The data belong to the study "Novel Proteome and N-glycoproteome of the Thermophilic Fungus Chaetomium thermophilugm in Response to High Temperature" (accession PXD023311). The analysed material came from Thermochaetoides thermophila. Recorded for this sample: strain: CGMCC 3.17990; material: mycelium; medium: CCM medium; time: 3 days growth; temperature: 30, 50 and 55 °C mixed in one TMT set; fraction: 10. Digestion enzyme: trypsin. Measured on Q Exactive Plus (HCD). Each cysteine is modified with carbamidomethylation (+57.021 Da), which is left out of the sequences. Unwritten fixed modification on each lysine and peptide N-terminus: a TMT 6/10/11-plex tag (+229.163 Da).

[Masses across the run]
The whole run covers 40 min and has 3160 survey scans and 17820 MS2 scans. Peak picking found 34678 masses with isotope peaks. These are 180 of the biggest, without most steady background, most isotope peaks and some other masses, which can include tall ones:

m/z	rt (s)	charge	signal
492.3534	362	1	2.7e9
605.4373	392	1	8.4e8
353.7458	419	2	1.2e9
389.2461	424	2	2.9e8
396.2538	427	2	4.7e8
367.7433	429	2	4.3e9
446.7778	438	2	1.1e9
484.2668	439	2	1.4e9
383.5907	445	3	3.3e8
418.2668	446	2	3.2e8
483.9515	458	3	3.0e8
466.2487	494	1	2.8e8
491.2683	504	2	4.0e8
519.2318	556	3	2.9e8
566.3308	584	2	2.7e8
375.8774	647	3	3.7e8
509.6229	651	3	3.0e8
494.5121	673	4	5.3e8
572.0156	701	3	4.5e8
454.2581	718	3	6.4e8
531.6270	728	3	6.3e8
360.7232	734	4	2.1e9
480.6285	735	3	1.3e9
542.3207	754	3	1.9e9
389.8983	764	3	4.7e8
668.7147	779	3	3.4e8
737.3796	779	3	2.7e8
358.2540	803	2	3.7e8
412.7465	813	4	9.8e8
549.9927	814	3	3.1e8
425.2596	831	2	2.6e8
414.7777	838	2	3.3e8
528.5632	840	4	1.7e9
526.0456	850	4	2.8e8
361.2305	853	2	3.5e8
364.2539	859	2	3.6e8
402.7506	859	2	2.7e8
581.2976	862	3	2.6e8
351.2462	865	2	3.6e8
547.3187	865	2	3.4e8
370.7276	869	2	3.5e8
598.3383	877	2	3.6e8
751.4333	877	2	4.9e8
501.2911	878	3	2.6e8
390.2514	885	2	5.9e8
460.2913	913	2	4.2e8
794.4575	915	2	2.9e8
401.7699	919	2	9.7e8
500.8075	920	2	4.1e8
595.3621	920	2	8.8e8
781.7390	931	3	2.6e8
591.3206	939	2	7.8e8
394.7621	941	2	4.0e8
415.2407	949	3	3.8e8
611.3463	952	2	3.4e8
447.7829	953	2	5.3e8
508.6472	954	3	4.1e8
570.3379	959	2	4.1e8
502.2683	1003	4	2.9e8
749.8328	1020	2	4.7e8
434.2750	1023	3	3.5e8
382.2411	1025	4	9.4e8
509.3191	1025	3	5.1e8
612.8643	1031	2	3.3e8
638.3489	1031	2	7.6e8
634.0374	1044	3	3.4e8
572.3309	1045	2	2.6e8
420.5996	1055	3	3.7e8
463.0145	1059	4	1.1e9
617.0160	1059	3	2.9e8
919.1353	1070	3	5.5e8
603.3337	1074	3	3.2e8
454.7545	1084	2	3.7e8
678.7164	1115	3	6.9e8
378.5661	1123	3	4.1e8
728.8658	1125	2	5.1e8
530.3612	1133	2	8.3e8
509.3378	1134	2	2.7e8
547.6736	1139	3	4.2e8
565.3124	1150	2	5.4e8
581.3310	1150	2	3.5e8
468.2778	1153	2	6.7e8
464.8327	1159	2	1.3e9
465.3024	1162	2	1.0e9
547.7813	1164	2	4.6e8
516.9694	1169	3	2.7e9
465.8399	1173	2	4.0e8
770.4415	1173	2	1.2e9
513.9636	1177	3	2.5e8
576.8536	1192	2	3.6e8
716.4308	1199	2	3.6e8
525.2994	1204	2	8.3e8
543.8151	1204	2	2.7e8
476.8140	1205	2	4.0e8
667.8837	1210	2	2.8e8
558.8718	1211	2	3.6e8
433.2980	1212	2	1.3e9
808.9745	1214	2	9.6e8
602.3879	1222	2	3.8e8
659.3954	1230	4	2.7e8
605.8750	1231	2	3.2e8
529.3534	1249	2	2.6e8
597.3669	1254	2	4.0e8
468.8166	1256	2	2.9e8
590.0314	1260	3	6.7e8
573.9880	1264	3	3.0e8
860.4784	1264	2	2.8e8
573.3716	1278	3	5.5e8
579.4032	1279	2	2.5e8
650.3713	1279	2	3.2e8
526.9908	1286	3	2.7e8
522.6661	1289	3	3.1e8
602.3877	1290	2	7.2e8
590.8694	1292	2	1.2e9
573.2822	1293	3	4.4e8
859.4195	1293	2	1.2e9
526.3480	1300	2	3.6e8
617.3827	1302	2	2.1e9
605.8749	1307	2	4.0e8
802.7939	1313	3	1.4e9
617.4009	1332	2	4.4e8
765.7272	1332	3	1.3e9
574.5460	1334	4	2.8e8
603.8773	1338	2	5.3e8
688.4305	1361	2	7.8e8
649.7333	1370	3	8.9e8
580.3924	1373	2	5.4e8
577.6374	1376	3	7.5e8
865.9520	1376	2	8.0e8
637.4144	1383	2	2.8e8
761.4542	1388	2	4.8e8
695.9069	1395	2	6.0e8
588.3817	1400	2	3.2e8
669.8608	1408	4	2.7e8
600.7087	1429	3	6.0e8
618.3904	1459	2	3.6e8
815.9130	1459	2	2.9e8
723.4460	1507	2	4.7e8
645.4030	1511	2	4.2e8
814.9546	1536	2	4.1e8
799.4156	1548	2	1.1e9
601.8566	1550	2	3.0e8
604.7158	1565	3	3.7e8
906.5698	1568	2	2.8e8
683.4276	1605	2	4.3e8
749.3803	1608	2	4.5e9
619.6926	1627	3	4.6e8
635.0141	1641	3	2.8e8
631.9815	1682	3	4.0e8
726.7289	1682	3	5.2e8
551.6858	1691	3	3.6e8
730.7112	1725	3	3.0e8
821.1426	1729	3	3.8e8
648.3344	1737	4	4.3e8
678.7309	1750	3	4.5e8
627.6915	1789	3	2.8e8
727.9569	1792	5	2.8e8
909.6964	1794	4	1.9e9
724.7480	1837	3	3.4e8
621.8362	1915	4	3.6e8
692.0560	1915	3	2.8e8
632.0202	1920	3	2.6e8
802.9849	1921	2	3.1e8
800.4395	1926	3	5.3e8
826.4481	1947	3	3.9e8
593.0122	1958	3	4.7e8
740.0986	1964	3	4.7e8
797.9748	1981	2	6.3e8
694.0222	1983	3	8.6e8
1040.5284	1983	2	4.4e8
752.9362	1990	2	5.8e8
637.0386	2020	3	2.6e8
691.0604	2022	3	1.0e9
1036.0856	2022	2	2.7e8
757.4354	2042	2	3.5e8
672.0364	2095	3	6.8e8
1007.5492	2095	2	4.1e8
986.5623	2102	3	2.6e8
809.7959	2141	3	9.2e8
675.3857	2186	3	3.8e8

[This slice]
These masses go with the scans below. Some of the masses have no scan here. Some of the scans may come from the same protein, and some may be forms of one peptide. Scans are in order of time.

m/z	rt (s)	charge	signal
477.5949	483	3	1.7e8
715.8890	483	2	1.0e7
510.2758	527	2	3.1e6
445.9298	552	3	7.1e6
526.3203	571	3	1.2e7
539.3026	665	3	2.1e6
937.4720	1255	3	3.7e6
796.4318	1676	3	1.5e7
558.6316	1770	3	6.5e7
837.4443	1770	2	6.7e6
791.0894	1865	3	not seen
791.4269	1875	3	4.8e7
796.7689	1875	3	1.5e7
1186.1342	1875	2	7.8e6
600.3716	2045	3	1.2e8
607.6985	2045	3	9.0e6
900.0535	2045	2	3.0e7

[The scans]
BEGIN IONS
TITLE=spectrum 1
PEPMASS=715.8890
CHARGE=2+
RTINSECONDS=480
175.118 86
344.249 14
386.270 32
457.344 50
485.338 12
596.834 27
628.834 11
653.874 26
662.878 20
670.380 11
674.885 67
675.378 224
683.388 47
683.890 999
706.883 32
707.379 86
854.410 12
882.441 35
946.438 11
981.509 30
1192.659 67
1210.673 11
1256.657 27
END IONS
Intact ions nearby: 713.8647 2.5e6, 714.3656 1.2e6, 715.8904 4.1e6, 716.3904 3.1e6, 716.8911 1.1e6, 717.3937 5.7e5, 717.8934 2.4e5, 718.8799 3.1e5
Putative peptide: RVPM(ox)GVQAGDR
How sure: high
Runners-up: none
Protein: Putative mitochondrial 10 kDa heat shock protein (CTHT_0031390, G0S4L1, Chaetomium thermophilum)
Identified fragments: 175.118 y1 | 386.270 b1 | 457.344 a2 | 485.338 b2 | 628.834 b10²⁺ | 683.890 prec-CH4SO²⁺ | 706.883 prec-H2O²⁺ | 707.379 prec-NH3²⁺ | 882.441 y9-CH4SO | 946.438 y9 | 981.509 y10-CH4SO | 1192.659 b10-CH4SO | 1256.657 b10

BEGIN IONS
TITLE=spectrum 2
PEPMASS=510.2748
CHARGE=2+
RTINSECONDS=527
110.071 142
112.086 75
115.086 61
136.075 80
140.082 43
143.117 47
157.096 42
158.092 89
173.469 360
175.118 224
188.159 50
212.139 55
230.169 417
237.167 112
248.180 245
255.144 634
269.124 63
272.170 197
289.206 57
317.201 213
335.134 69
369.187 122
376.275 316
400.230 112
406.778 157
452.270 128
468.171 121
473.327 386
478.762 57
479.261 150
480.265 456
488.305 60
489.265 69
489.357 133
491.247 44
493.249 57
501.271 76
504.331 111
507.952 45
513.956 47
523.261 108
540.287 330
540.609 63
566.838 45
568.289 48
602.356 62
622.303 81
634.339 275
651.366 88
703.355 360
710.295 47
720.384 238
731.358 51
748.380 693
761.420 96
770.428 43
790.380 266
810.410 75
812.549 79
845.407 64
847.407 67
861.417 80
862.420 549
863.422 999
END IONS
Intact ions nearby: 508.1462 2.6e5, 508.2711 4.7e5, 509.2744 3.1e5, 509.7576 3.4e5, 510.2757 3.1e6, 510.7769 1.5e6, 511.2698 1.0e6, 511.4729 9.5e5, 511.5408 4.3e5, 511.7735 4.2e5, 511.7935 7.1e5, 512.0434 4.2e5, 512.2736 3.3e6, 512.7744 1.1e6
Putative peptide: unknown

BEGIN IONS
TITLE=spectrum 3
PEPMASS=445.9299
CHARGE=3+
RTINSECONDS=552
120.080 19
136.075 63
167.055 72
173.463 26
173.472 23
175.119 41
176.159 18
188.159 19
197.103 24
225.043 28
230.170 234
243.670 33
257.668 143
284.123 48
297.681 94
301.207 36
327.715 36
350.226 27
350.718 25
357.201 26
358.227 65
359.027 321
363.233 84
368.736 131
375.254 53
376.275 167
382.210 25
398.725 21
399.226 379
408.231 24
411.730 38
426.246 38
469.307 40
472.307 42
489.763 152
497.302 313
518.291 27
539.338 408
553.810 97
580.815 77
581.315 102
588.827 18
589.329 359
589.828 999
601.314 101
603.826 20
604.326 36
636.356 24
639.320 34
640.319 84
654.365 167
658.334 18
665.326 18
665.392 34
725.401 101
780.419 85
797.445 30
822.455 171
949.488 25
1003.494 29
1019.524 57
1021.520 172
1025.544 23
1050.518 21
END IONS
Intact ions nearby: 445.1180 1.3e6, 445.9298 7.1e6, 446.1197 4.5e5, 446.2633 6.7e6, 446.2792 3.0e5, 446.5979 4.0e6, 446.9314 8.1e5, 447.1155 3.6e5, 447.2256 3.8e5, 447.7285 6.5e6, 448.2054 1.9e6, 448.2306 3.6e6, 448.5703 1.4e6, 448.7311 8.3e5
Putative peptide: AGRPADYK
How sure: very high
Runners-up: none
Protein: Uncharacterized protein (CTHT_0007020, G0RYK5, Chaetomium thermophilum)
Identified fragments: 136.075 imm Y | 230.170 tag ion | 257.668 b3²⁺ | 284.123 int(PAD) | 297.681 b4-NH3²⁺ | 301.207 b1 | 358.227 b2 | 376.275 y1 | 399.226 b6²⁺ | 411.730 y5²⁺ | 497.302 b3-NH3 | 518.291 y7²⁺ | 539.338 y2 | 636.356 y3-H2O | 654.365 y3 | 665.392 b5-NH3 | 725.401 y4 | 780.419 b6-NH3 | 797.445 b6 | 822.455 y5

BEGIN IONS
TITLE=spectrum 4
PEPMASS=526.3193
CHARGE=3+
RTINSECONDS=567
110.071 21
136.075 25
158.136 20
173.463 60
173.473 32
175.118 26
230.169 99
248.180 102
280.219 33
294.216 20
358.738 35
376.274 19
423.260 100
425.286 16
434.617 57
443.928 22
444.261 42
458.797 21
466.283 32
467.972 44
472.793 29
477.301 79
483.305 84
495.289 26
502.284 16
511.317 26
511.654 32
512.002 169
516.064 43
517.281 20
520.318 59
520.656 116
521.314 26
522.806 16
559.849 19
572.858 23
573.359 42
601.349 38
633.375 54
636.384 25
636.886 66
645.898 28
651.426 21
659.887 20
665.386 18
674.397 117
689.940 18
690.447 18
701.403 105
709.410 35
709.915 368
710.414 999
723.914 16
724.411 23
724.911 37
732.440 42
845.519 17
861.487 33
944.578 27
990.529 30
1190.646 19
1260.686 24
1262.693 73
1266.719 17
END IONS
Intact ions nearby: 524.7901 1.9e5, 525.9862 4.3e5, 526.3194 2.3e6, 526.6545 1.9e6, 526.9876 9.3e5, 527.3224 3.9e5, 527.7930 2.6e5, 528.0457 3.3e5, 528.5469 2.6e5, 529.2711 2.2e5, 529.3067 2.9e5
Putative peptide: KEEVKQE
How sure: moderate
Runners-up: none
Protein: Uncharacterized protein (CTHT_0007020, G0RYK5, Chaetomium thermophilum), if the peptide is right
Identified fragments: 230.169 tag ion | 294.216 b1²⁺ | 358.738 b2²⁺ | 423.260 b3²⁺ | 472.793 b4²⁺ | 520.318 prec-H2O³⁺ | 633.375 y3 | 651.426 b5²⁺ | 732.440 y4 | 845.519 b3 | 861.487 y5 | 944.578 b4 | 990.529 y6

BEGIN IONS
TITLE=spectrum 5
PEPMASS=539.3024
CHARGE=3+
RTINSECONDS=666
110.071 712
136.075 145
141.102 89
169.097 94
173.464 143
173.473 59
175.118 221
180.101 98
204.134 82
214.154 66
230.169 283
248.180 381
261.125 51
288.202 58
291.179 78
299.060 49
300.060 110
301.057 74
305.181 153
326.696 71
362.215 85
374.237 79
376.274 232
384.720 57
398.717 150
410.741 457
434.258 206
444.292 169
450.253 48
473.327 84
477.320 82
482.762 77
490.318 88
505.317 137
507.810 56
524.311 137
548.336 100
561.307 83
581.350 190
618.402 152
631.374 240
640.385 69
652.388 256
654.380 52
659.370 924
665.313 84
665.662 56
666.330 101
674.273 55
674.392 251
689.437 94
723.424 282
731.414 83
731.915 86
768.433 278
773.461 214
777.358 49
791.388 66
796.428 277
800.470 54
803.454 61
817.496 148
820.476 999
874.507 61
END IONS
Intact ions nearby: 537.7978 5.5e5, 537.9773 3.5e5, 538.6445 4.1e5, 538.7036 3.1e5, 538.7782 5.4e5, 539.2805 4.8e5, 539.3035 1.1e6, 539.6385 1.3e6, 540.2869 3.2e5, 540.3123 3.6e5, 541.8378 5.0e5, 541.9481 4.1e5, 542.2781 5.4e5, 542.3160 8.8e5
Putative peptide: no peptide assigned

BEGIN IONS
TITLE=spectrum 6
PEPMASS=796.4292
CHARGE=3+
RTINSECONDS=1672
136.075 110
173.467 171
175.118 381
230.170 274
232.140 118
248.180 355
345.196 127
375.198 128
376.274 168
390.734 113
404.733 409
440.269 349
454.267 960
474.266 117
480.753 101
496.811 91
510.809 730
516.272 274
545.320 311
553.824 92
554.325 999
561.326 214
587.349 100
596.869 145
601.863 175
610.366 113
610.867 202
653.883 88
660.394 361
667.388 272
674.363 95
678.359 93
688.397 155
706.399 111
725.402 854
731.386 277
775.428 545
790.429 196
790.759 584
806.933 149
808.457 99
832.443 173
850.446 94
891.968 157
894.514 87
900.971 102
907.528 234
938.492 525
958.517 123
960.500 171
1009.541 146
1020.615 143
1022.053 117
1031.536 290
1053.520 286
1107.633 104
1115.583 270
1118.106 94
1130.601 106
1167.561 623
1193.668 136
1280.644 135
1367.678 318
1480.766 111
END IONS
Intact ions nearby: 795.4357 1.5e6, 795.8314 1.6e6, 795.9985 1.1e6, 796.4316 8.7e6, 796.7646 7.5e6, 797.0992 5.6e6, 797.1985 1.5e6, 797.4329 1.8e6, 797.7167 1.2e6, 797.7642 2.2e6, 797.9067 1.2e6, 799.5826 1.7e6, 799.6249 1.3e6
Putative peptide: TVMVN(deam)GQAVALDNLGPM(ox)VVGR
How sure: high
Runners-up: none
Protein: Uncharacterized protein (CTHT_0007020, G0RYK5, Chaetomium thermophilum)
Identified fragments: 175.118 y1 | 230.170 tag ion | 232.140 y2 | 561.326 b3 | 610.366 y6-CH4SO | 660.394 b4 | 667.388 y7-CH4SO | 674.363 y6 | 731.386 y7 | 775.428 b5 | 806.933 y16²⁺ | 832.443 b6 | 894.514 y9-CH4SO | 958.517 y9 | 960.500 b7 | 1009.541 y10-CH4SO | 1031.536 b8 | 1130.601 b9 | 1193.668 y12-CH4SO

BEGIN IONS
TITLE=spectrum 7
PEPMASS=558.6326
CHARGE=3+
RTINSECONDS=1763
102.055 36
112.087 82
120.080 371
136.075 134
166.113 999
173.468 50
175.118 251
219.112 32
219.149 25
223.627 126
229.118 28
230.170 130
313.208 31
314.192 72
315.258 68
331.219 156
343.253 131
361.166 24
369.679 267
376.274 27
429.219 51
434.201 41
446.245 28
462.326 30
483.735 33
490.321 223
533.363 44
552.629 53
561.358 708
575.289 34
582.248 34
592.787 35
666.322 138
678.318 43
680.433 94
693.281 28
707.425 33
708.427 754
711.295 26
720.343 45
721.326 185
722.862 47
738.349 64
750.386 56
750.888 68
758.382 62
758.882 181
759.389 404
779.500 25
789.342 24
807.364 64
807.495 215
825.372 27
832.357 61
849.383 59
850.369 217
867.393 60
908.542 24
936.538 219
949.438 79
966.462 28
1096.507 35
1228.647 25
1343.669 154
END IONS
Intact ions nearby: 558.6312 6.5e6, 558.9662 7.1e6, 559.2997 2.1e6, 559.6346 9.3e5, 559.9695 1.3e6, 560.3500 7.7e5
Putative peptide: LFAFVEYEDRR
How sure: very high
Runners-up: none
Protein: Pre-mRNA splicing factor (Srp1)-like protein (CTHT_0045250, G0S9B7, Chaetomium thermophilum)
Identified fragments: 102.055 imm E | 112.087 imm R-NH3 | 120.080 imm F | 136.075 imm Y | 166.113 y2²⁺ | 175.118 y1 | 219.112 int(FA) | 223.627 y3²⁺ | 229.118 int(VE) | 230.170 tag ion | 313.208 y2-H2O | 314.192 y2-NH3 | 315.258 a1 | 331.219 y2 | 343.253 b1 | 361.166 y5-NH3²⁺ | 369.679 y5²⁺ | 429.219 y3-NH3 | 434.201 y6²⁺ | 446.245 y3 | 462.326 a2 | 483.735 y7²⁺ | 490.321 b2 | 533.363 a3 | 552.629 prec-H2O³⁺ | 561.358 b3 | 575.289 y4 | 592.787 y9²⁺ | 666.322 y10²⁺ | 680.433 a4 | 708.427 b4 | 720.343 y5-H2O | 721.326 y5-NH3 | 738.349 y5 | 750.386 b10²⁺ | 750.888 b10²⁺ M+1 | 779.500 a5 | 807.495 b5 | 849.383 y6-H2O | 850.369 y6-NH3 | 867.393 y6 | 908.542 a6 | 936.538 b6 | 949.438 y7-NH3 | 966.462 y7 | 1096.507 y8-NH3 | 1228.647 b8 | 1343.669 b9

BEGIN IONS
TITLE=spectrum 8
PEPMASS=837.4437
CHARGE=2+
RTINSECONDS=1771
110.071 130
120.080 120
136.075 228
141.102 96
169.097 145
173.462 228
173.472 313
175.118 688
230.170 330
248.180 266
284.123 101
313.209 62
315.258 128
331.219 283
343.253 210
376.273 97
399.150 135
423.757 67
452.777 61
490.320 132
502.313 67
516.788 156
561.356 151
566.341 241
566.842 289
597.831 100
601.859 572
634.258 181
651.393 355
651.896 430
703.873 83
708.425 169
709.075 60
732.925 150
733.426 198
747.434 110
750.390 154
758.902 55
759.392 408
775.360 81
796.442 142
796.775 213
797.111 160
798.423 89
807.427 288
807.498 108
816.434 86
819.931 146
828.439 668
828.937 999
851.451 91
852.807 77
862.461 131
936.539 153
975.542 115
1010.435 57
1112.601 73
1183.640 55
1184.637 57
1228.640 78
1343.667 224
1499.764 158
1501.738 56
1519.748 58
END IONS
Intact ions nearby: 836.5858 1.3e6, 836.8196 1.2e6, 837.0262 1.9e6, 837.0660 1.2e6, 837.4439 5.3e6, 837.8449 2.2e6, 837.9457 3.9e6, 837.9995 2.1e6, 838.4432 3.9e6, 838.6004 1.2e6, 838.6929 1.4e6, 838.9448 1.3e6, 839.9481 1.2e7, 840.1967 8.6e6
Same neutral mass as scan 7, in a different charge state and at about the same time. Shared peaks include that scan's b4, b5, b6, b8, b9, b10²⁺, y1 and y2.
Putative peptide: LFAFVEYEDRR
How sure: very high
Runners-up: none
Protein: Pre-mRNA splicing factor (Srp1)-like protein (CTHT_0045250, G0S9B7, Chaetomium thermophilum)
Identified fragments: 120.080 imm F | 136.075 imm Y | 175.118 y1 | 230.170 tag ion | 313.209 y2-H2O | 315.258 a1 | 331.219 y2 | 343.253 b1 | 490.320 b2 | 561.356 b3 | 708.425 b4 | 750.390 b10²⁺ | 807.498 b5 | 828.439 prec-H2O²⁺ | 828.937 prec-NH3²⁺ | 936.539 b6 | 1228.640 b8 | 1343.667 b9 | 1499.764 b10

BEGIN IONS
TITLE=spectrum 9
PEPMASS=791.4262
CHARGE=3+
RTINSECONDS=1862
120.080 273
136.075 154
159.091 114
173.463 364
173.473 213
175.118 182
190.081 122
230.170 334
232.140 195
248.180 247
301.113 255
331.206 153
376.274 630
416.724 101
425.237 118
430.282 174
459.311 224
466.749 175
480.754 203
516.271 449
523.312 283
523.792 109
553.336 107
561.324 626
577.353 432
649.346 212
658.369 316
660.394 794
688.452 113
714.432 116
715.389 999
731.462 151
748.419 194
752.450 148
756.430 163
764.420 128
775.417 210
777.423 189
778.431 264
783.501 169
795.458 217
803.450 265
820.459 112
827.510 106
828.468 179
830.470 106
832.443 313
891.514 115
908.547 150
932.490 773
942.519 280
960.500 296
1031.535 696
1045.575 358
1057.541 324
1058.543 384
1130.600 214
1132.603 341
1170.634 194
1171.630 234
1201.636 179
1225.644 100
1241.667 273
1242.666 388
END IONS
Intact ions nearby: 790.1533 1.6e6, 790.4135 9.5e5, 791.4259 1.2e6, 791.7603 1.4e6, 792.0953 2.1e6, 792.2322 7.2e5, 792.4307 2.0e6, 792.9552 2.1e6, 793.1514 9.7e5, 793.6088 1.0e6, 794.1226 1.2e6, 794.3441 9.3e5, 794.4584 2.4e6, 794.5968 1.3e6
Putative peptide: TVMVN(deam)GQAVALDNLGPMVVGR at M+1
How sure: high
Runners-up: none
Protein: Uncharacterized protein (CTHT_0007020, G0RYK5, Chaetomium thermophilum)
Identified fragments: 175.118 y1 | 230.170 tag ion | 232.140 y2 | 301.113 int(N(deam)GQ) | 331.206 y3 | 430.282 b2 | 561.324 b3 | 658.369 y6 | 660.394 b4 | 715.389 y7 | 775.417 b5 | 828.468 y8 | 832.443 b6 | 942.519 y9 | 960.500 b7 | 1031.535 b8 | 1057.541 y10 | 1058.543 y10 M+1 | 1130.600 b9 | 1170.634 y11 | 1171.630 y11 M+1 | 1201.636 b10 | 1241.667 y12 | 1242.666 y12 M+1

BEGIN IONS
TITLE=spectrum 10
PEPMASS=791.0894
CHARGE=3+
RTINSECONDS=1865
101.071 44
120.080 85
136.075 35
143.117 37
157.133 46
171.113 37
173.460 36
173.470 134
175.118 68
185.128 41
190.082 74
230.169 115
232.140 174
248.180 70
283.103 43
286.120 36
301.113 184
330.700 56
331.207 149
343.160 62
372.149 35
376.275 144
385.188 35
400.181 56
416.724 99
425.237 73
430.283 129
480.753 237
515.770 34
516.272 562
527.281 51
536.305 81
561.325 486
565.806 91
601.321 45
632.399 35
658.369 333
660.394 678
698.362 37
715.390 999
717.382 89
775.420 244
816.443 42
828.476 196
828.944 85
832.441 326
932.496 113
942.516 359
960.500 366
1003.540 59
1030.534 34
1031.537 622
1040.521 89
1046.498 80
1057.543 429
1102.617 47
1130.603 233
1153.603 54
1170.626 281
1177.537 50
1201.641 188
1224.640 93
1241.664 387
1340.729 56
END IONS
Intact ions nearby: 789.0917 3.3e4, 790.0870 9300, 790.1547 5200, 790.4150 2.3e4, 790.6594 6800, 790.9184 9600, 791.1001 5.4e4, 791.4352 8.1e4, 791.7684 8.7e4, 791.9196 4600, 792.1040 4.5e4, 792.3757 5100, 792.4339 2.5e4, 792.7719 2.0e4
Compared with scan 6, the neutral mass is about 16.02 Da lighter. The peaks in common include scan 6's b4, b5, b6, b7, b8, b9, y1 and y2. Shifted by that mass: that scan's y9 to 942.516.
Putative peptide: TVMVN(deam)GQAVALDNLGPMVVGR
How sure: very high
Runners-up: none
Protein: Uncharacterized protein (CTHT_0007020, G0RYK5, Chaetomium thermophilum)
Identified fragments: 101.071 imm Q | 143.117 int(AV-CO) | 157.133 int(AL-CO) | 171.113 int(AV) | 175.118 y1 | 185.128 int(AL) | 230.169 tag ion | 232.140 y2 | 286.120 int(GPM) | 301.113 int(N(deam)GQ) | 331.207 y3 | 343.160 int(LDN) | 372.149 int(N(deam)GQA) | 385.188 int(GPMV) | 400.181 int(VN(deam)GQ) | 430.283 b2 | 561.325 b3 | 632.399 a4 | 658.369 y6 | 660.394 b4 | 698.362 y7-NH3 | 715.390 y7 | 775.420 b5 | 828.476 y8 | 832.441 b6 | 942.516 y9 | 960.500 b7 | 1003.540 a8 | 1031.537 b8 | 1040.521 y10-NH3 | 1057.543 y10 | 1102.617 a9 | 1130.603 b9 | 1153.603 y11-NH3 | 1170.626 y11 | 1201.641 b10 | 1224.640 y12-NH3 | 1241.664 y12 | 1340.729 y13

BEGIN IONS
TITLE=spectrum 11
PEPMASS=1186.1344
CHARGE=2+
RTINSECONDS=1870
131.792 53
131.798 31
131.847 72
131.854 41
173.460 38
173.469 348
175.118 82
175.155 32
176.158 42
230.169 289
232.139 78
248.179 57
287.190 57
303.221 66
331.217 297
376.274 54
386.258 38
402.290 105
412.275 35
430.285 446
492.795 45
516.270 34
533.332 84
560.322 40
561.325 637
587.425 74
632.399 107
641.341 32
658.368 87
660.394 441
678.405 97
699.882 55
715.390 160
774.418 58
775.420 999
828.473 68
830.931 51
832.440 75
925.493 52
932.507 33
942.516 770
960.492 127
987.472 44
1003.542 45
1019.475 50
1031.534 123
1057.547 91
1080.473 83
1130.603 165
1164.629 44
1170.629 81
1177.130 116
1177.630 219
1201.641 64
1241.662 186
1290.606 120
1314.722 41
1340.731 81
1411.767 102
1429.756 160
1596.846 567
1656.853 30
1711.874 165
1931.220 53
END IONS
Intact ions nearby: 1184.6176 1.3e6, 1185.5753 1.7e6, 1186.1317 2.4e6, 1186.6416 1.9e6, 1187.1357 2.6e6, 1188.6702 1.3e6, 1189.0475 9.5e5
The same neutral mass as scan 10, at another charge and at about the same time. The peaks in common include scan 10's y6, y7, y8, y9, y10, y11, y12 and y13.
Putative peptide: TVMVN(deam)GQAVALDNLGPMVVGR
How sure: high
Runners-up: none
Protein: Uncharacterized protein (CTHT_0007020, G0RYK5, Chaetomium thermophilum)
Identified fragments: 175.118 y1 | 230.169 tag ion | 232.139 y2 | 303.221 a1 | 331.217 b1 | 402.290 a2 | 412.275 b2-H2O | 430.285 b2 | 533.332 a3 | 561.325 b3 | 632.399 a4 | 641.341 y6-NH3 | 658.368 y6 | 660.394 b4 | 715.390 y7 | 775.420 b5 | 828.473 y8 | 832.440 b6 | 925.493 y9-NH3 | 932.507 a7 | 942.516 y9 | 960.492 b7 | 1003.542 a8 | 1031.534 b8 | 1057.547 y10 | 1130.603 b9 | 1170.629 y11 | 1177.130 prec-H2O²⁺ | 1177.630 prec-NH3²⁺ | 1201.641 b10 | 1241.662 y12 | 1314.722 b11 | 1340.731 y13 | 1411.767 y14 | 1429.756 b12 | 1596.846 y16 | 1711.874 y17

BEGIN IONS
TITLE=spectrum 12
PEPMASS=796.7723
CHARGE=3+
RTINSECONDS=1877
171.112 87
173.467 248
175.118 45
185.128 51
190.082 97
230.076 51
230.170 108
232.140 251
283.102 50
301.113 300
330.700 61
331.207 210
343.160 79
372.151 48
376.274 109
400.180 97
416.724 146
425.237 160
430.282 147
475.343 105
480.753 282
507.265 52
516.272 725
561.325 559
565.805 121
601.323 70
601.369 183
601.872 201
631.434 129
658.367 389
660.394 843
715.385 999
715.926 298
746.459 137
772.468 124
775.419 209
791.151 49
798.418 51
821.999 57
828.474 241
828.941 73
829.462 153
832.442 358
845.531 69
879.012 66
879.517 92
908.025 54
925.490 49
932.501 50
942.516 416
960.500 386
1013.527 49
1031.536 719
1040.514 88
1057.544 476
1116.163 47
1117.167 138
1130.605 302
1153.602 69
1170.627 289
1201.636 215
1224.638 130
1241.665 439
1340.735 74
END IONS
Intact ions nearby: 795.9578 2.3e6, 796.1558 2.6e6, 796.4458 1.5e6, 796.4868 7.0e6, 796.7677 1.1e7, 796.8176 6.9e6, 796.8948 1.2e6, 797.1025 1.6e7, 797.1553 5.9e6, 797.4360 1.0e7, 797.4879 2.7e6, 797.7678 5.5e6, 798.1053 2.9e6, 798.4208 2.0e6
Putative peptide: TVM(ox)VNGQAVALDNLGPMVVGR at M+2
How sure: moderate
Runners-up: TVM(ox)VN(deam)GQAVALDNLGPMVVGR at M+1 [very low]
Protein: Uncharacterized protein (CTHT_0007020, G0RYK5, Chaetomium thermophilum)
Identified fragments (top candidate): 175.118 y1 | 230.170 tag ion | 232.140 y2 | 331.207 y3 | 343.160 int(LDN) | 400.180 int(DNLG) | 430.282 b2 | 658.367 y6 | 715.385 y7 | 828.474 y8 | 925.490 y9-NH3 | 942.516 y9 | 1040.514 y10-NH3 | 1057.544 y10 | 1153.602 y11-NH3 | 1170.627 y11 | 1224.638 y12-NH3 | 1241.665 y12 | 1340.735 y13

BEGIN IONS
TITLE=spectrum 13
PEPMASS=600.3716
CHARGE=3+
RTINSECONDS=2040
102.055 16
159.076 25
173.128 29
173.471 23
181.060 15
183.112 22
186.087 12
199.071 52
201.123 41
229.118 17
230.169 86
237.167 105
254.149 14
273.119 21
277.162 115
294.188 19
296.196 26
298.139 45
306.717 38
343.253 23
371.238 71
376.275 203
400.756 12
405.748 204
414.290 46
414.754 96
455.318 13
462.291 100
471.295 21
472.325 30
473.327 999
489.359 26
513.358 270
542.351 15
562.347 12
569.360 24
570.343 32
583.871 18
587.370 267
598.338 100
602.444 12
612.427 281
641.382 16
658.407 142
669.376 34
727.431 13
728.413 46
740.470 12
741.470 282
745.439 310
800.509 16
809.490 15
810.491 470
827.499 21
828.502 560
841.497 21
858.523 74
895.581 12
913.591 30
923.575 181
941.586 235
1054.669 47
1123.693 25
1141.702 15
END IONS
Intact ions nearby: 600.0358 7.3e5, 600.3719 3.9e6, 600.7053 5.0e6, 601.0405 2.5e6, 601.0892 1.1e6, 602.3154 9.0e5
Putative peptide: LAVVESLLSANPK
How sure: very high
Runners-up: none
Protein: Putative proteasome regulatory protein (CTHT_0008900, G0S065, Chaetomium thermophilum)
Identified fragments: 102.055 imm E | 159.076 int(SA) | 173.128 int(SL-CO) | 183.112 int(SL-H2O) | 186.087 int(AN) | 201.123 int(SL) | 229.118 int(VE) | 230.169 tag ion | 237.167 y2²⁺ | 273.119 int(SAN) | 294.188 y3²⁺ | 343.253 b1 | 376.275 y1 | 414.290 b2 | 455.318 y2-H2O | 473.327 y2 | 513.358 b3 | 569.360 y3-H2O | 570.343 y3-NH3 | 587.370 y3 | 612.427 b4 | 641.382 y4-NH3 | 658.407 y4 | 727.431 y5-H2O | 728.413 y5-NH3 | 741.470 b5 | 745.439 y5 | 800.509 a6 | 810.491 b6-H2O | 828.502 b6 | 841.497 y6-NH3 | 858.523 y6 | 913.591 a7 | 923.575 b7-H2O | 941.586 b7 | 1054.669 b8 | 1123.693 b9-H2O | 1141.702 b9

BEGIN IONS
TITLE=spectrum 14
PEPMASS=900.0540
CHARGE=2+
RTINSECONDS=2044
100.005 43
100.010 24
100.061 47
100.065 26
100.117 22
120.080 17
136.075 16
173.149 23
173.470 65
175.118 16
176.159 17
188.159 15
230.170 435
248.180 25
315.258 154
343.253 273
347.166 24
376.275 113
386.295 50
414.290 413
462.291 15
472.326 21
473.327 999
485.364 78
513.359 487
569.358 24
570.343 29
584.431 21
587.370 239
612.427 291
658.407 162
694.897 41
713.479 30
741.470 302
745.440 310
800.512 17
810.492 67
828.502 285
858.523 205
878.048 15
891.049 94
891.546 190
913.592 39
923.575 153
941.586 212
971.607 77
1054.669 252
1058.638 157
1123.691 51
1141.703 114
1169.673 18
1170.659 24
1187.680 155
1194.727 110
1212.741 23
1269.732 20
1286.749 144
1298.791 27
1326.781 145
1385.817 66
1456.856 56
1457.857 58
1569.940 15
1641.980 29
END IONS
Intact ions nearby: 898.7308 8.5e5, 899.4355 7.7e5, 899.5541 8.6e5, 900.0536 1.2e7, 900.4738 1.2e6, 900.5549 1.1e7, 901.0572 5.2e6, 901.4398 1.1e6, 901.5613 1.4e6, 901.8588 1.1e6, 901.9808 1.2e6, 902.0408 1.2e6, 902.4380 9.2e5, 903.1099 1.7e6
Same neutral mass as scan 13, in a different charge state and at about the same time. The peaks in common include scan 13's b8, b9, y1, y2, y3, y4, y5 and y6.
Putative peptide: LAVVESLLSANPK
How sure: very high
Runners-up: none
Protein: Putative proteasome regulatory protein (CTHT_0008900, G0S065, Chaetomium thermophilum)
Identified fragments: 230.170 tag ion | 315.258 a1 | 343.253 b1 | 376.275 y1 | 386.295 a2 | 414.290 b2 | 473.327 y2 | 485.364 a3 | 513.359 b3 | 569.358 y3-H2O | 570.343 y3-NH3 | 584.431 a4 | 587.370 y3 | 612.427 b4 | 658.407 y4 | 713.479 a5 | 741.470 b5 | 745.440 y5 | 810.492 b6-H2O | 828.502 b6 | 858.523 y6 | 891.049 prec-H2O²⁺ | 891.546 prec-NH3²⁺ | 913.592 a7 | 923.575 b7-H2O | 941.586 b7 | 971.607 y7 | 1054.669 b8 | 1058.638 y8 | 1123.691 b9-H2O | 1141.703 b9 | 1169.673 y9-H2O | 1170.659 y9-NH3 | 1187.680 y9 | 1194.727 b10-H2O | 1212.741 b10 | 1269.732 y10-NH3 | 1286.749 y10 | 1298.791 a11 | 1326.781 b11 | 1385.817 y11 | 1456.856 y12 | 1457.857 y12 M+1

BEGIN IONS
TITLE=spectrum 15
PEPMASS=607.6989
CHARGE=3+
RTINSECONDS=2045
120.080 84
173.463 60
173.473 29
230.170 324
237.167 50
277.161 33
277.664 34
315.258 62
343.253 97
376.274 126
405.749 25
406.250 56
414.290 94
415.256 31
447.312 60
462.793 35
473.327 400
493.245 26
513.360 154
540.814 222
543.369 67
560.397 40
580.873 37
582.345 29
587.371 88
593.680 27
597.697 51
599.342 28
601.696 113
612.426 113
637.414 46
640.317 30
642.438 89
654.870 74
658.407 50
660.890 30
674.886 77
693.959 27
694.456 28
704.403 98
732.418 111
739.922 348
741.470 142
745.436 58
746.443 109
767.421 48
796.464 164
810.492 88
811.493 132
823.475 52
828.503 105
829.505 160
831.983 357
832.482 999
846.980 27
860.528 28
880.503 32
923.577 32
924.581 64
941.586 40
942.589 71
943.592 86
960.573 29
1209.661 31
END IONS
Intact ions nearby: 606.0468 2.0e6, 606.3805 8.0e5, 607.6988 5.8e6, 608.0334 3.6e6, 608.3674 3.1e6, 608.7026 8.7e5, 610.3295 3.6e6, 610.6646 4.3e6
Putative peptide: unknown

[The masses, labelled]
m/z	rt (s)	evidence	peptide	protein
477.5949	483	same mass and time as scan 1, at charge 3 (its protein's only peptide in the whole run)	RVPM(ox)GVQAGDR	Putative mitochondrial 10 kDa heat shock protein (G0S4L1) (rests on one peptide)
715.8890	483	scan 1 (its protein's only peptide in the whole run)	RVPM(ox)GVQAGDR	Putative mitochondrial 10 kDa heat shock protein (G0S4L1) (rests on one peptide)
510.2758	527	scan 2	unknown	-
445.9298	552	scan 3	AGRPADYK	Uncharacterized protein (G0RYK5)
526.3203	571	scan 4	KEEVKQE (uncertain)	Uncharacterized protein (G0RYK5), if the peptide is right
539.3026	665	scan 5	unknown	-
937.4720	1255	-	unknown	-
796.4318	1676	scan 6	TVMVN(deam)GQAVALDNLGPM(ox)VVGR	Uncharacterized protein (G0RYK5)
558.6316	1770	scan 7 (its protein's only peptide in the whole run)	LFAFVEYEDRR	Pre-mRNA splicing factor (Srp1)-like protein (G0S9B7) (rests on one peptide)
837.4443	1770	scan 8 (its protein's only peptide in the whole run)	LFAFVEYEDRR	Pre-mRNA splicing factor (Srp1)-like protein (G0S9B7) (rests on one peptide)
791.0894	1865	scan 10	TVMVN(deam)GQAVALDNLGPMVVGR	Uncharacterized protein (G0RYK5)
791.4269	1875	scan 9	TVMVN(deam)GQAVALDNLGPMVVGR at M+1	Uncharacterized protein (G0RYK5)
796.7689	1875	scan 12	TVM(ox)VNGQAVALDNLGPMVVGR at M+2 (uncertain)	Uncharacterized protein (G0RYK5)
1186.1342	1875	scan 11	TVMVN(deam)GQAVALDNLGPMVVGR	Uncharacterized protein (G0RYK5)
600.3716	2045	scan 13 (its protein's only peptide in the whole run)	LAVVESLLSANPK	Putative proteasome regulatory protein (G0S065) (rests on one peptide)
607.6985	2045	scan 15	unknown	-
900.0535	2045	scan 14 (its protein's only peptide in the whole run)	LAVVESLLSANPK	Putative proteasome regulatory protein (G0S065) (rests on one peptide)

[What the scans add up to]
- Scans 3, 6, 9, 10, 11 and 12: 2 peptides of Uncharacterized protein (CTHT_0007020, G0RYK5, Chaetomium thermophilum). These scans cover residues 150-170 and 208-215 of its 234 residues. Scan 4 may belong here too.